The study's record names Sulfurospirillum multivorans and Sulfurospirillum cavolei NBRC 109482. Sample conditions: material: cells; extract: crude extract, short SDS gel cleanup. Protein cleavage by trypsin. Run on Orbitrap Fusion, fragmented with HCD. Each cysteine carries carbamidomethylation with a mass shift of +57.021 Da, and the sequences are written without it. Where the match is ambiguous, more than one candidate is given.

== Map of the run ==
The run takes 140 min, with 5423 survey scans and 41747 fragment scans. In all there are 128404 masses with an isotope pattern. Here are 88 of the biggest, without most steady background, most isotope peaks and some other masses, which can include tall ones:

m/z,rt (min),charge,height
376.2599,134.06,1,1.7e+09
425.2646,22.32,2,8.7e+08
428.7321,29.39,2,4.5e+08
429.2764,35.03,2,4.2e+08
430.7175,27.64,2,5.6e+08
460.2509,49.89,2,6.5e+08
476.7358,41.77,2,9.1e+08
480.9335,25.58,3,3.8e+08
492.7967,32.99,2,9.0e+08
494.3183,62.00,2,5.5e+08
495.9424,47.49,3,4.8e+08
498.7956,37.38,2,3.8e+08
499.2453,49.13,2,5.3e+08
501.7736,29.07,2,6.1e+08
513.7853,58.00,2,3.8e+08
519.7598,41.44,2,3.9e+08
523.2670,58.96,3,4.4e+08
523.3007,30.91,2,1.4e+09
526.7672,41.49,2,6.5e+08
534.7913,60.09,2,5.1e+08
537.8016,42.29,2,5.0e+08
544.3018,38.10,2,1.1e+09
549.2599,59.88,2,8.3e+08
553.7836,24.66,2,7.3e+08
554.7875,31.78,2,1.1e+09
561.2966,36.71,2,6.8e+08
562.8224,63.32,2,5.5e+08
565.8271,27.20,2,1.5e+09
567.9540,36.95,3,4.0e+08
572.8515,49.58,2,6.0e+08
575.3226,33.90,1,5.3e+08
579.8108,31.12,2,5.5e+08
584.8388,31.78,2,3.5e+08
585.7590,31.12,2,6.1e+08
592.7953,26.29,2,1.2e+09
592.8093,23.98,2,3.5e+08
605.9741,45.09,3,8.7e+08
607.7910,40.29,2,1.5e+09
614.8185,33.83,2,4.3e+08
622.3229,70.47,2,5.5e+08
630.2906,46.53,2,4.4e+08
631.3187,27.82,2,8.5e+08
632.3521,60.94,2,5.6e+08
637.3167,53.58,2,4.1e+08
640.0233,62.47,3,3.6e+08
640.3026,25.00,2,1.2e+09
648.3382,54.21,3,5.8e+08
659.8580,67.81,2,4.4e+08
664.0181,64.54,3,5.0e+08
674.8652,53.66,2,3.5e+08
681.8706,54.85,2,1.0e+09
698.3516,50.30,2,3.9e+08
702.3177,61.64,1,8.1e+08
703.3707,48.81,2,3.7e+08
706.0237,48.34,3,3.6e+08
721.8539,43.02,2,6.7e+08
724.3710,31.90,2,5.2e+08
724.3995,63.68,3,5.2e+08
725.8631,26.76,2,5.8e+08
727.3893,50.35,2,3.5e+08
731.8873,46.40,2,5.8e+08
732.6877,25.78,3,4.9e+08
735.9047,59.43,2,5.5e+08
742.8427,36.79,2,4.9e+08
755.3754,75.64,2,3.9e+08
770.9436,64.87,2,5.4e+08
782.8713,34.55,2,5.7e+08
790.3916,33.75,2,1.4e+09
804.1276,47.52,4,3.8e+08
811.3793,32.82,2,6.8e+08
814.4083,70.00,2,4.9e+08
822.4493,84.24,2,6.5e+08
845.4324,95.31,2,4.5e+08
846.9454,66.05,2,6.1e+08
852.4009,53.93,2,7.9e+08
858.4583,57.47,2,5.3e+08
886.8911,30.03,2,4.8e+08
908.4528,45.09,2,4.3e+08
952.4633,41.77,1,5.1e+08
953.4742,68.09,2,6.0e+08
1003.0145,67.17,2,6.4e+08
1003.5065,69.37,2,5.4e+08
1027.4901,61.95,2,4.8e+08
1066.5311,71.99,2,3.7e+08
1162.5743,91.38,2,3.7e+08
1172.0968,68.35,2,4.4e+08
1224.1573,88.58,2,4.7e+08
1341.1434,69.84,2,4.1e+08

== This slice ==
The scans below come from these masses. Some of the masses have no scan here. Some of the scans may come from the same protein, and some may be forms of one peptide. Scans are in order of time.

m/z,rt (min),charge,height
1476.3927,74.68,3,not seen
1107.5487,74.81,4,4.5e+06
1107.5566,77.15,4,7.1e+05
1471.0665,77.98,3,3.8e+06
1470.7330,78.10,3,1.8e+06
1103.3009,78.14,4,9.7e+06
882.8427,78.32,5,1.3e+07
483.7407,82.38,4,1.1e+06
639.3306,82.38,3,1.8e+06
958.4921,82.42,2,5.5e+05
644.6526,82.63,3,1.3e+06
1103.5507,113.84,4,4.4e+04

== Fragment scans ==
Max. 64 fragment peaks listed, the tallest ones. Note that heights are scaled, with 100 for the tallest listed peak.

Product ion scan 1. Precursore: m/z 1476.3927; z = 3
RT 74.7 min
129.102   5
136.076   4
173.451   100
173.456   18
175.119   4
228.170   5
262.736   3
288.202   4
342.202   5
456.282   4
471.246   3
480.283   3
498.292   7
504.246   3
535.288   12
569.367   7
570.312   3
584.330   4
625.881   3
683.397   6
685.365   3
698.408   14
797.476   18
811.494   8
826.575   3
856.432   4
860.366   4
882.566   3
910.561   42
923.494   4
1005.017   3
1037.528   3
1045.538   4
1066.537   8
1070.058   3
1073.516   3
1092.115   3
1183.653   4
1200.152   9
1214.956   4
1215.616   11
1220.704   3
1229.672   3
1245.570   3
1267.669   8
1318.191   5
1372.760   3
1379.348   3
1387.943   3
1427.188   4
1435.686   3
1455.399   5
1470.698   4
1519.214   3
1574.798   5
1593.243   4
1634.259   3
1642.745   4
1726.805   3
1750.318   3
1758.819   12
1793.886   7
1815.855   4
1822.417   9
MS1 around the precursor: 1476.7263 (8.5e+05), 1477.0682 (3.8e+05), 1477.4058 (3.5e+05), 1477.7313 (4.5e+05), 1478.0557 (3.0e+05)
Peaks accounted for: 1574.798 is y14; 856.432 is y15(2+); 1470.698 is y27(2+); 1815.855 is y33(2+); 228.170 is b2; 456.282 is b4; 569.367 is b5; 698.408 is b6; 797.476 is b7; 910.561 is b8; 1372.760 is b12; 1427.188 is b26(2+); 129.102 is y1-H2O; 1519.214 is y28-H2O(2+); 882.566 is a8; 342.202 is VEL internal; 471.246 is VELE internal; 136.076 is Imm-Y
Likeliest peptide: VKVELEVLPAYMN(+0.98)APDAM(+15.99)ADDAIEIHPGTPNVYFTNHISK
Certainty: moderate, 70%
Other contenders: VKVELEVLPAYM(+15.99)NAPDAMADDAIEIHPGTPNVYFTNHISK as its M+1 isotope [very low, 10%]; anything else [very low, 20%]
Protein: Aldehyde oxidoreductase (SMUL_2101, A0AA86AMD8), if the peptide is right

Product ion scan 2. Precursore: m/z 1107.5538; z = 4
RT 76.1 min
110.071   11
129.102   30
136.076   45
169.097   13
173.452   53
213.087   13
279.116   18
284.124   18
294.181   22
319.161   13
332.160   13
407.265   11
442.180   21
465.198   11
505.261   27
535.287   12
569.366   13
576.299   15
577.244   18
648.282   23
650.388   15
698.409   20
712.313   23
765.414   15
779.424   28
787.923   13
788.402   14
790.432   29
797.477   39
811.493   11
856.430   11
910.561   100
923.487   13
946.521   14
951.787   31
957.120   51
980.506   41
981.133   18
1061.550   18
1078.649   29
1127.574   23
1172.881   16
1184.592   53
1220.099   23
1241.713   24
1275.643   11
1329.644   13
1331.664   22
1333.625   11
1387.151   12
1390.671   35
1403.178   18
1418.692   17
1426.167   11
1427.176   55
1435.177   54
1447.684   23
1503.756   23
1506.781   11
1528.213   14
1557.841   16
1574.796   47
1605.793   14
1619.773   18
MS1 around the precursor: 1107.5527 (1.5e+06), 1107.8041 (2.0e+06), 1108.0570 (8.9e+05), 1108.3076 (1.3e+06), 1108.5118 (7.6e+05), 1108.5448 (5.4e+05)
Peaks accounted for: 505.261 is y8(2+); 1574.796 is y14; 856.430 is y15(2+); 1184.592 is y21(2+); 1220.099 is y22(2+); 1435.177 is y26(2+); 957.120 is y26(3+); 1172.881 is y32(3+); 569.366 is b5; 698.409 is b6; 797.477 is b7; 910.561 is b8; 1078.649 is b10; 1241.713 is b11; 1557.841 is b14; 779.424 is b14(2+); 129.102 is y1-H2O; 1403.178 is y26-CH4SO(2+); 1426.167 is y26-H2O(2+); 169.097 is PA internal; 213.087 is PD internal; 284.124 is APD internal; 332.160 is PAY internal; 577.244 is PAYMN internal; 648.282 is PAYMNA internal; 110.071 is Imm-H; 136.076 is Imm-Y
Likeliest peptide: VKVELEVLPAYMNAPDAM(+15.99)ADDAIEIHPGTPNVYFTNHISK as its M+1 isotope
Certainty: moderate, 80%
Other contenders: VKVELEVLPAYMNAP(+15.99)DAMADDAIEIHPGTPNVYFTNHISK as its M+1 isotope [very low, 5%]; anything else [very low, 15%]
The site of the modification is ambiguous.
Protein: Aldehyde oxidoreductase (SMUL_2101, A0AA86AMD8)

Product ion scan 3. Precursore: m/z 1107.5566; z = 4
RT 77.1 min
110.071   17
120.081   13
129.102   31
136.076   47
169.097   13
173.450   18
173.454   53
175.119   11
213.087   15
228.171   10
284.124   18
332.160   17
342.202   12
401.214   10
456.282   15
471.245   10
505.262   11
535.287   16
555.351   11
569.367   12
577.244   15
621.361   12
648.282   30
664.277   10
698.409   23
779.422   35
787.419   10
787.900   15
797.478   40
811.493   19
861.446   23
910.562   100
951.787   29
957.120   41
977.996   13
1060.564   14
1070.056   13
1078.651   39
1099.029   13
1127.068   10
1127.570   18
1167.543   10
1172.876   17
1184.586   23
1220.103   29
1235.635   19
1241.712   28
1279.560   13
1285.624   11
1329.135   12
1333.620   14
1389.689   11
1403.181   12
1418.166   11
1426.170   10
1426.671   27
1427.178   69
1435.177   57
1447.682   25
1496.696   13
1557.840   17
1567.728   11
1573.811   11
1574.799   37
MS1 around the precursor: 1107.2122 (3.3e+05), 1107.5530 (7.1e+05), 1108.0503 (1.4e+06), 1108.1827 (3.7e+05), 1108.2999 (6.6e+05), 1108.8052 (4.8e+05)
Peaks accounted for: 505.262 is y8(2+); 1574.799 is y14; 787.900 is y14(2+); 1127.068 is y20(2+); 1184.586 is y21(2+); 1220.103 is y22(2+); 1329.135 is y24(2+); 1435.177 is y26(2+); 957.120 is y26(3+); 1172.876 is y32(3+); 228.171 is b2; 456.282 is b4; 569.367 is b5; 698.409 is b6; 797.478 is b7; 910.562 is b8; 1078.651 is b10; 1241.712 is b11; 621.361 is b11(2+); 1557.840 is b14; 779.422 is b14(2+); 129.102 is y1-H2O; 1403.181 is y26-CH4SO(2+); 1426.170 is y26-H2O(2+); 169.097 is PA internal; 213.087 is PD internal; 284.124 is APD internal; 332.160 is PAY internal; 342.202 is VEL internal; 471.245 is VELE internal; 577.244 is PAYMN internal; 648.282 is PAYMNA internal; 110.071 is Imm-H; 120.081 is Imm-F; 136.076 is Imm-Y; 1127.570 is y20(2+)+i; 1426.671 is y26-H2O(2+)+i; 1427.178 is y26-H2O(2+)+2i
Likeliest peptide: VKVELEVLPAYMNAPDAM(+15.99)ADDAIEIHPGTPNVYFTNHISK as its M+1 isotope
Certainty: moderate, 70%
Other contenders: VKVELEVLPAYM(+15.99)NAPDAMADDAIEIHPGTPNVYFTNHISK as its M+1 isotope [very low, 15%]; VKVELEVLPAYMNAP(+15.99)DAMADDAIEIHPGTPNVYFTNHISK as its M+1 isotope [very low, 5%]
The site of the modification is ambiguous.
Protein: Aldehyde oxidoreductase (SMUL_2101, A0AA86AMD8)

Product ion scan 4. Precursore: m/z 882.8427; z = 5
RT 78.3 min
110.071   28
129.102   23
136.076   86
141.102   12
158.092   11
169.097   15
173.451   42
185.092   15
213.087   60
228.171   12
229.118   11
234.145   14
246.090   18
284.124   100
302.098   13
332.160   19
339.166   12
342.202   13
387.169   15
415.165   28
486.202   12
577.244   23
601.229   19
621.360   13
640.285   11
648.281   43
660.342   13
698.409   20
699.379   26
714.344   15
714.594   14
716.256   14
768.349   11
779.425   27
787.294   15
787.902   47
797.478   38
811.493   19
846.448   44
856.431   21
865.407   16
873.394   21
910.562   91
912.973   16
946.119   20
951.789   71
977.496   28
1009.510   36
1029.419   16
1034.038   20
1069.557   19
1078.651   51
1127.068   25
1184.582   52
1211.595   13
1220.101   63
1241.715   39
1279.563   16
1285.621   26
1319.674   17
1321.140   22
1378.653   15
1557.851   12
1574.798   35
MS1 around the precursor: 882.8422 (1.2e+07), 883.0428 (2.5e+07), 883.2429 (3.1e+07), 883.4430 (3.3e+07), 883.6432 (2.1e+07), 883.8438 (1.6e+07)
Peaks accounted for: 234.145 is y2; 699.379 is y6; 846.448 is y7; 1009.510 is y8; 1319.674 is y11; 660.342 is y11(2+); 1574.798 is y14; 787.902 is y14(2+); 856.431 is y15(2+); 912.973 is y16(2+); 977.496 is y17(2+); 1034.038 is y18(2+); 1069.557 is y19(2+); 1127.068 is y20(2+); 1184.582 is y21(2+); 1220.101 is y22(2+); 1285.621 is y23(2+); 1321.140 is y24(2+); 1378.653 is y25(2+); 951.789 is y26(3+); 228.171 is b2; 698.409 is b6; 797.478 is b7; 910.562 is b8; 1078.651 is b10; 1241.715 is b11; 621.360 is b11(2+); 779.425 is b14(2+); 129.102 is y1-H2O; 1211.595 is y22-NH3(2+); 141.102 is PA-CO internal; 169.097 is PA internal; 185.092 is PD-CO internal; 213.087 is PD internal; 229.118 is VE internal; 246.090 is MN internal; 284.124 is APD internal; 302.098 is ADD internal; 332.160 is PAY internal; 342.202 is VEL internal; 415.165 is PDAM internal; 486.202 is PDAMA internal; 577.244 is PAYMN internal; 601.229 is PDAMAD internal; 648.281 is PAYMNA internal; 110.071 is Imm-H; 136.076 is Imm-Y
Likeliest peptide: VKVELEVLPAYMNAPDAMADDAIEIHPGTPNVYFTNHISK
Certainty: very high, 99%
Protein: Aldehyde oxidoreductase (SMUL_2101, A0AA86AMD8)

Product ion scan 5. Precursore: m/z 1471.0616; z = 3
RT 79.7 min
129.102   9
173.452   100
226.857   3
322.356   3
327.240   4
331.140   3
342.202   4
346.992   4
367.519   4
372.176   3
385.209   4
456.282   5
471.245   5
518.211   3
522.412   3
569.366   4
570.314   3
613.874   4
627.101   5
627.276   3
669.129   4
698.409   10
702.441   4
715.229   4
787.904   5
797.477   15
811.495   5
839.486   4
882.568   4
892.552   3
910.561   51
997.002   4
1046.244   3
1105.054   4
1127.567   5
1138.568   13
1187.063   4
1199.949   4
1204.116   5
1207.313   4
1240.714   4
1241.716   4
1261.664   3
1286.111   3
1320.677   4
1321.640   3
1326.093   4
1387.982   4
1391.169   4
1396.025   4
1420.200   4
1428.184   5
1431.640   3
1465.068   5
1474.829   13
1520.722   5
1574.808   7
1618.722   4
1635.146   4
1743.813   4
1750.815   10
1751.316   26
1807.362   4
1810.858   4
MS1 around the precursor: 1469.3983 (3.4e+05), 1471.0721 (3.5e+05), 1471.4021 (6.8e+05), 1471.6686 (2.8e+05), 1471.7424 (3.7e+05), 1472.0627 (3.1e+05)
Peaks accounted for: no ion series assigned
Likeliest peptide: no peptide assigned

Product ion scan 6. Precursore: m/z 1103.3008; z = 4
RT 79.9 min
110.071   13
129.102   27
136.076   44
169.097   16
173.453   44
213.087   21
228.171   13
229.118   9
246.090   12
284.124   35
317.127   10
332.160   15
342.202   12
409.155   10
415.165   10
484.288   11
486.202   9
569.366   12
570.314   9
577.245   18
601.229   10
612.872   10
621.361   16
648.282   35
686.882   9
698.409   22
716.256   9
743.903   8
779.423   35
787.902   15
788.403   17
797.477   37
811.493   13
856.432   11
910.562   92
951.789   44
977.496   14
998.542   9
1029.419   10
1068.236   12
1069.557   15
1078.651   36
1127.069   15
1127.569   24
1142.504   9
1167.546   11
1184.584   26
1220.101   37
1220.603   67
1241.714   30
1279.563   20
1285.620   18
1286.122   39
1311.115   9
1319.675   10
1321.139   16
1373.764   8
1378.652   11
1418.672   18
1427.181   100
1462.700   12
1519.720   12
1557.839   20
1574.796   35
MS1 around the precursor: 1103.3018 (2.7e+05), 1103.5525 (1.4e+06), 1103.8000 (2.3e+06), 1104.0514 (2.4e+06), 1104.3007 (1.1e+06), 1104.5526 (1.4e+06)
The same neutral mass as scan 4, in a different charge state, but 2 min later. The peaks in common include scan 4's y19(2+), y20(2+), y21(2+), y22(2+), y23(2+), y24(2+), y25(2+) and y26(3+).
Peaks accounted for: 484.288 is y4; 1319.675 is y11; 1574.796 is y14; 787.902 is y14(2+); 856.432 is y15(2+); 977.496 is y17(2+); 1069.557 is y19(2+); 1127.069 is y20(2+); 1184.584 is y21(2+); 1220.101 is y22(2+); 1285.620 is y23(2+); 1321.139 is y24(2+); 1378.652 is y25(2+); 1427.181 is y26(2+); 951.789 is y26(3+); 1462.700 is y27(2+); 1519.720 is y28(2+); 1167.546 is y32(3+); 228.171 is b2; 569.366 is b5; 698.409 is b6; 797.477 is b7; 910.562 is b8; 1078.651 is b10; 1241.714 is b11; 621.361 is b11(2+); 686.882 is b12(2+); 743.903 is b13(2+); 1557.839 is b14; 779.423 is b14(2+); 129.102 is y1-H2O; 1220.603 is b23-NH3(2+); 169.097 is PA internal; 213.087 is PD internal; 229.118 is VE internal; 246.090 is MN internal; 284.124 is APD internal; 317.127 is MNA internal; 332.160 is PAY internal; 342.202 is VEL internal; 409.155 is YMN internal; 415.165 is PDAM internal; 486.202 is PDAMA internal; 577.245 is PAYMN internal; 601.229 is PDAMAD internal; 648.282 is PAYMNA internal; 110.071 is Imm-H; 136.076 is Imm-Y; 788.403 is y14(2+)+i; 1127.569 is y20(2+)+i; 1286.122 is y23(2+)+i
Likeliest peptide: VKVELEVLPAYMNAPDAMADDAIEIHPGTPNVYFTNHISK
Certainty: very high, 99%
Protein: Aldehyde oxidoreductase (SMUL_2101, A0AA86AMD8)

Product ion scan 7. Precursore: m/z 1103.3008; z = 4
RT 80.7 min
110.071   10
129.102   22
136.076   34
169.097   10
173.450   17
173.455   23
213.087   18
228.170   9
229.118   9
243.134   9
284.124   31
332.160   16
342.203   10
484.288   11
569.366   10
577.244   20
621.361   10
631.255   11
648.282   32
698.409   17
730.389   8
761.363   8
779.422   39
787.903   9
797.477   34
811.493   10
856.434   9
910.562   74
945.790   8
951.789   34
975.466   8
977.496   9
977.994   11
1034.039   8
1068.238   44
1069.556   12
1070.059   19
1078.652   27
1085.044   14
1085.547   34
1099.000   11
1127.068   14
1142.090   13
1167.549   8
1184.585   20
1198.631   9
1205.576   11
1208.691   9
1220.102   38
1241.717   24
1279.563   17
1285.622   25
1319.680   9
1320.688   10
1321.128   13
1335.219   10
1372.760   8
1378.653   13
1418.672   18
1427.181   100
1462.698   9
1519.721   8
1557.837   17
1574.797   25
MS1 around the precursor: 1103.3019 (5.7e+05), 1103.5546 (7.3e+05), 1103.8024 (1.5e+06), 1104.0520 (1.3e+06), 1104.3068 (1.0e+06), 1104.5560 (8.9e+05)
Same precursor as scan 6. Shared peaks include that scan's y22(2+), y23(2+), y25(2+), y26(2+), y26(3+), y27(2+), y28(2+) and y32(3+).
Peaks accounted for: 484.288 is y4; 1319.680 is y11; 1574.797 is y14; 787.903 is y14(2+); 856.434 is y15(2+); 977.496 is y17(2+); 1034.039 is y18(2+); 1069.556 is y19(2+); 1127.068 is y20(2+); 1184.585 is y21(2+); 1220.102 is y22(2+); 1285.622 is y23(2+); 1378.653 is y25(2+); 1427.181 is y26(2+); 951.789 is y26(3+); 1462.698 is y27(2+); 975.466 is y27(3+); 1519.721 is y28(2+); 1167.549 is y32(3+); 228.170 is b2; 569.366 is b5; 698.409 is b6; 797.477 is b7; 910.562 is b8; 1078.652 is b10; 1241.717 is b11; 621.361 is b11(2+); 1372.760 is b12; 1557.837 is b14; 779.422 is b14(2+); 129.102 is y1-H2O; 977.994 is b18-NH3(2+); 169.097 is PA internal; 213.087 is PD internal; 229.118 is VE internal; 243.134 is EL internal; 284.124 is APD internal; 332.160 is PAY internal; 342.203 is VEL internal; 577.244 is PAYMN internal; 648.282 is PAYMNA internal; 110.071 is Imm-H; 136.076 is Imm-Y; 1070.059 is y19(2+)+i; 1320.688 is y11+i
Likeliest peptide: VKVELEVLPAYMNAPDAMADDAIEIHPGTPNVYFTNHISK
Certainty: very high, 99%
Protein: Aldehyde oxidoreductase (SMUL_2101, A0AA86AMD8)

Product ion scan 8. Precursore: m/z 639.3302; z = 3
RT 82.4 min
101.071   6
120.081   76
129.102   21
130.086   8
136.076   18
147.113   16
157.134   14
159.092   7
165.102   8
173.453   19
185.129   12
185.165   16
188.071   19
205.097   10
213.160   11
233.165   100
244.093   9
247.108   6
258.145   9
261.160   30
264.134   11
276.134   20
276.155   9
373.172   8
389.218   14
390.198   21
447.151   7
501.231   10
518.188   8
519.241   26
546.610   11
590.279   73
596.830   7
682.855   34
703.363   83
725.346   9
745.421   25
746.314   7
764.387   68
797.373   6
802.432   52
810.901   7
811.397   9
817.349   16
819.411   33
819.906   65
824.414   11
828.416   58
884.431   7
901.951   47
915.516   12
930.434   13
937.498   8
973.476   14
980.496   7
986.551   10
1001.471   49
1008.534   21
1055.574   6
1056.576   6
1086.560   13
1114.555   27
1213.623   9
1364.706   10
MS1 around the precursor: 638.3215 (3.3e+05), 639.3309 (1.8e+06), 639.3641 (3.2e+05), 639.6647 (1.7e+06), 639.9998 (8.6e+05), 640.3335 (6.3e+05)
Peaks accounted for: 147.113 is y1; 276.155 is y2; 390.198 is y3; 519.241 is y4; 590.279 is y5; 703.363 is y6; 802.432 is y7; 915.516 is y8; 986.551 is y9; 1364.706 is y13; 682.855 is y13(2+); 764.387 is y14(2+); 828.416 is y15(2+); 901.951 is y16(2+); 261.160 is b2; 389.218 is b3; 746.314 is b6; 817.349 is b7; 930.434 is b8; 1001.471 is b9; 1114.555 is b10; 1213.623 is b11; 129.102 is y1-H2O; 130.086 is y1-NH3; 258.145 is y2-H2O; 373.172 is y3-NH3; 501.231 is y4-H2O; 819.411 is y15-H2O(2+); 819.906 is y15-NH3(2+); 233.165 is a2; 973.476 is a9; 1086.560 is a10; 157.134 is AI-CO internal; 185.129 is AI internal; 185.165 is IV-CO internal; 213.160 is IV internal; 244.093 is EN internal; 276.134 is FQ internal; 101.071 is Imm-Q; 120.081 is Imm-F; 136.076 is Imm-Y
Likeliest peptide: IFQYGDAIAIVLAENEK and a sodium ion in place of a proton (+21.982 Da), position not fixed by the fragments
Certainty: high, 90%
Protein: Aldehyde oxidoreductase (SMUL_2101, A0AA86AMD8)

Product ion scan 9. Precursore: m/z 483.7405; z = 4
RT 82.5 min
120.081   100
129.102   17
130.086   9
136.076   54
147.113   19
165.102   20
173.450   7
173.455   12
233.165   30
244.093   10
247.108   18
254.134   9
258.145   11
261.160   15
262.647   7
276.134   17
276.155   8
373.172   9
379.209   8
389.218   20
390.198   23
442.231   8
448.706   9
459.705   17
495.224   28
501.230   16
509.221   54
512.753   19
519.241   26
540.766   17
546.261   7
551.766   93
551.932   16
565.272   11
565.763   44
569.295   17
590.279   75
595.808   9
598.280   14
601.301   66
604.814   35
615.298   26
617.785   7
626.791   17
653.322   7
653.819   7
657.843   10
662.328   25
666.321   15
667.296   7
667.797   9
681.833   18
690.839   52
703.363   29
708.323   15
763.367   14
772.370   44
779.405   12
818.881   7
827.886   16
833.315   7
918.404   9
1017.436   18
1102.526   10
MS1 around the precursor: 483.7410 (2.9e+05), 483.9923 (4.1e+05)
Peaks accounted for: no ion series assigned
Likeliest peptide: no peptide assigned

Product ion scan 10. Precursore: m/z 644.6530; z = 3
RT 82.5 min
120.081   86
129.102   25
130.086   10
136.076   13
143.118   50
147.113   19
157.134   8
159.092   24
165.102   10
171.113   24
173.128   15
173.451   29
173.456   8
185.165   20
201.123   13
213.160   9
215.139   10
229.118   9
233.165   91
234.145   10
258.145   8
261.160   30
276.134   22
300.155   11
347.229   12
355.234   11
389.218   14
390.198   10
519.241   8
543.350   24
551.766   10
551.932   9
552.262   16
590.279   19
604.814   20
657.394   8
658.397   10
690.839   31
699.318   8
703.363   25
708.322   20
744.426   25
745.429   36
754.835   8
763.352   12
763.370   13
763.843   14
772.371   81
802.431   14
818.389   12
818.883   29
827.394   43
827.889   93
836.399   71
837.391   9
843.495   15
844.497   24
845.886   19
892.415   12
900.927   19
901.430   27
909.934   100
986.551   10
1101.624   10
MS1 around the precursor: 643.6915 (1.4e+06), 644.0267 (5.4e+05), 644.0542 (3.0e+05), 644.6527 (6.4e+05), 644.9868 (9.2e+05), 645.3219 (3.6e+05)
Relative to scan 8, the neutral mass is about 15.97 Da heavier. The peaks in common include scan 8's b3, y1, y3, y4, y5, y6, y7 and y9. Moved by the same mass, divided by the ion's charge: that scan's y13(2+) to 690.839, y14(2+) to 772.371, y15(2+) to 836.399, y16(2+) to 909.934.
Peaks accounted for: 147.113 is y1; 390.198 is y3; 519.241 is y4; 590.279 is y5; 703.363 is y6; 802.431 is y7; 986.551 is y9; 690.839 is y13(2+); 772.371 is y14(2+); 836.399 is y15(2+); 909.934 is y16(2+); 261.160 is b2; 389.218 is b3; 129.102 is y1-H2O; 130.086 is y1-NH3; 258.145 is y2-H2O; 763.370 is y14-H2O(2+); 827.394 is y15-H2O(2+); 827.889 is y15-NH3(2+); 900.927 is y16-H2O(2+); 233.165 is a2; 185.165 is IV-CO internal; 213.160 is IV internal; 276.134 is FQ internal; 120.081 is Imm-F; 136.076 is Imm-Y; 901.430 is y16-H2O(2+)+i
Likeliest peptide: IFQYGDAIAIVLAENEK, carrying a calcium ion in place of two protons (+37.947 Da) at an undetermined site
Certainty: high, 90%
Protein: Aldehyde oxidoreductase (SMUL_2101, A0AA86AMD8)

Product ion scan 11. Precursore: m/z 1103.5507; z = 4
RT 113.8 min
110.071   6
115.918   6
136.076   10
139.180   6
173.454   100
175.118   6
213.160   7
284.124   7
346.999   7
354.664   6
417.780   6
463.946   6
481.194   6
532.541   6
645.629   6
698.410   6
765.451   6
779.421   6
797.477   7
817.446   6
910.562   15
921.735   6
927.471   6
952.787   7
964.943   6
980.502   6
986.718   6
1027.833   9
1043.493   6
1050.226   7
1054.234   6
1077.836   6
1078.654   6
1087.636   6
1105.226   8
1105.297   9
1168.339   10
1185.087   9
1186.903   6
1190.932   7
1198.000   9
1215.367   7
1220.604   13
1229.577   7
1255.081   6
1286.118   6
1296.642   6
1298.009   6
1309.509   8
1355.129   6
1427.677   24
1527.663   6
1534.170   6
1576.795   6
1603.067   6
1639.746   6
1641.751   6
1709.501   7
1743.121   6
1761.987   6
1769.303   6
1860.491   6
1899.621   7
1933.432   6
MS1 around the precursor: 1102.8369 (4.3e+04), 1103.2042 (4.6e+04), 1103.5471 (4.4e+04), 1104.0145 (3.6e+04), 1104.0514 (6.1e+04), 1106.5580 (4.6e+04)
Peaks accounted for: 1185.087 is y21(2+); 1220.604 is y22(2+); 1286.118 is y23(2+); 1427.677 is y26(2+); 698.410 is b6; 797.477 is b7; 910.562 is b8; 1078.654 is b10; 779.421 is b14(2+); 284.124 is APD internal; 110.071 is Imm-H; 136.076 is Imm-Y
Likeliest peptide: VKVELEVLPAYMNAPDAMADDAIEIHPGTPNVYFTN(+0.98)HISK
Certainty: very low, 25%
Other contenders: VKVELEVLPAYMNAPDAMADDAIEIHPGTPN(+0.98)VYFTNHISK [very low, 25%]; anything else [low, 50%]
The site of the modification is ambiguous.
Protein: Aldehyde oxidoreductase (SMUL_2101, A0AA86AMD8), if the peptide is right

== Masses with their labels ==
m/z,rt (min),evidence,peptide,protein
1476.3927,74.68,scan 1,VKVELEVLPAYMN(+0.98)APDAM(+15.99)ADDAIEIHPGTPNVYFTNHISK (uncertain),"Aldehyde oxidoreductase (A0AA86AMD8), if the peptide is right"
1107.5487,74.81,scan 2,VKVELEVLPAYMNAPDAM(+15.99)ADDAIEIHPGTPNVYFTNHISK as its M+1 isotope (site uncertain),Aldehyde oxidoreductase (A0AA86AMD8)
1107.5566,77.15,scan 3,VKVELEVLPAYMNAPDAM(+15.99)ADDAIEIHPGTPNVYFTNHISK as its M+1 isotope (site uncertain),Aldehyde oxidoreductase (A0AA86AMD8)
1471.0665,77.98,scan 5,unknown,-
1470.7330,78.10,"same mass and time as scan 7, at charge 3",VKVELEVLPAYMNAPDAMADDAIEIHPGTPNVYFTNHISK,Aldehyde oxidoreductase (A0AA86AMD8)
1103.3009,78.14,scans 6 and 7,VKVELEVLPAYMNAPDAMADDAIEIHPGTPNVYFTNHISK,Aldehyde oxidoreductase (A0AA86AMD8)
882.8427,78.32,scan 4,VKVELEVLPAYMNAPDAMADDAIEIHPGTPNVYFTNHISK,Aldehyde oxidoreductase (A0AA86AMD8)
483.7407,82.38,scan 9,unknown,-
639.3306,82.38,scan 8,IFQYGDAIAIVLAENEK + a sodium ion in place of a proton (+21.982 Da) (site open),Aldehyde oxidoreductase (A0AA86AMD8)
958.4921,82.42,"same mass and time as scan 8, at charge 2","IFQYGDAIAIVLAENEK, carrying a sodium ion in place of a proton (+21.982 Da) at an undetermined site",Aldehyde oxidoreductase (A0AA86AMD8)
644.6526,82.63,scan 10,IFQYGDAIAIVLAENEK + a calcium ion in place of two protons (+37.947 Da) (site open),Aldehyde oxidoreductase (A0AA86AMD8)
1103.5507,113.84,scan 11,VKVELEVLPAYMNAPDAMADDAIEIHPGTPNVYFTN(+0.98)HISK (only a guess),"Aldehyde oxidoreductase (A0AA86AMD8), if the peptide is right"

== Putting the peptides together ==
- Scans 2, 3, 4, 6, 7, 8 and 10: 2 peptides of Aldehyde oxidoreductase (SMUL_2101, A0AA86AMD8). These scans cover residues 274-290 and 299-338 of its 906 residues. Scans 1 and 11 may belong here too.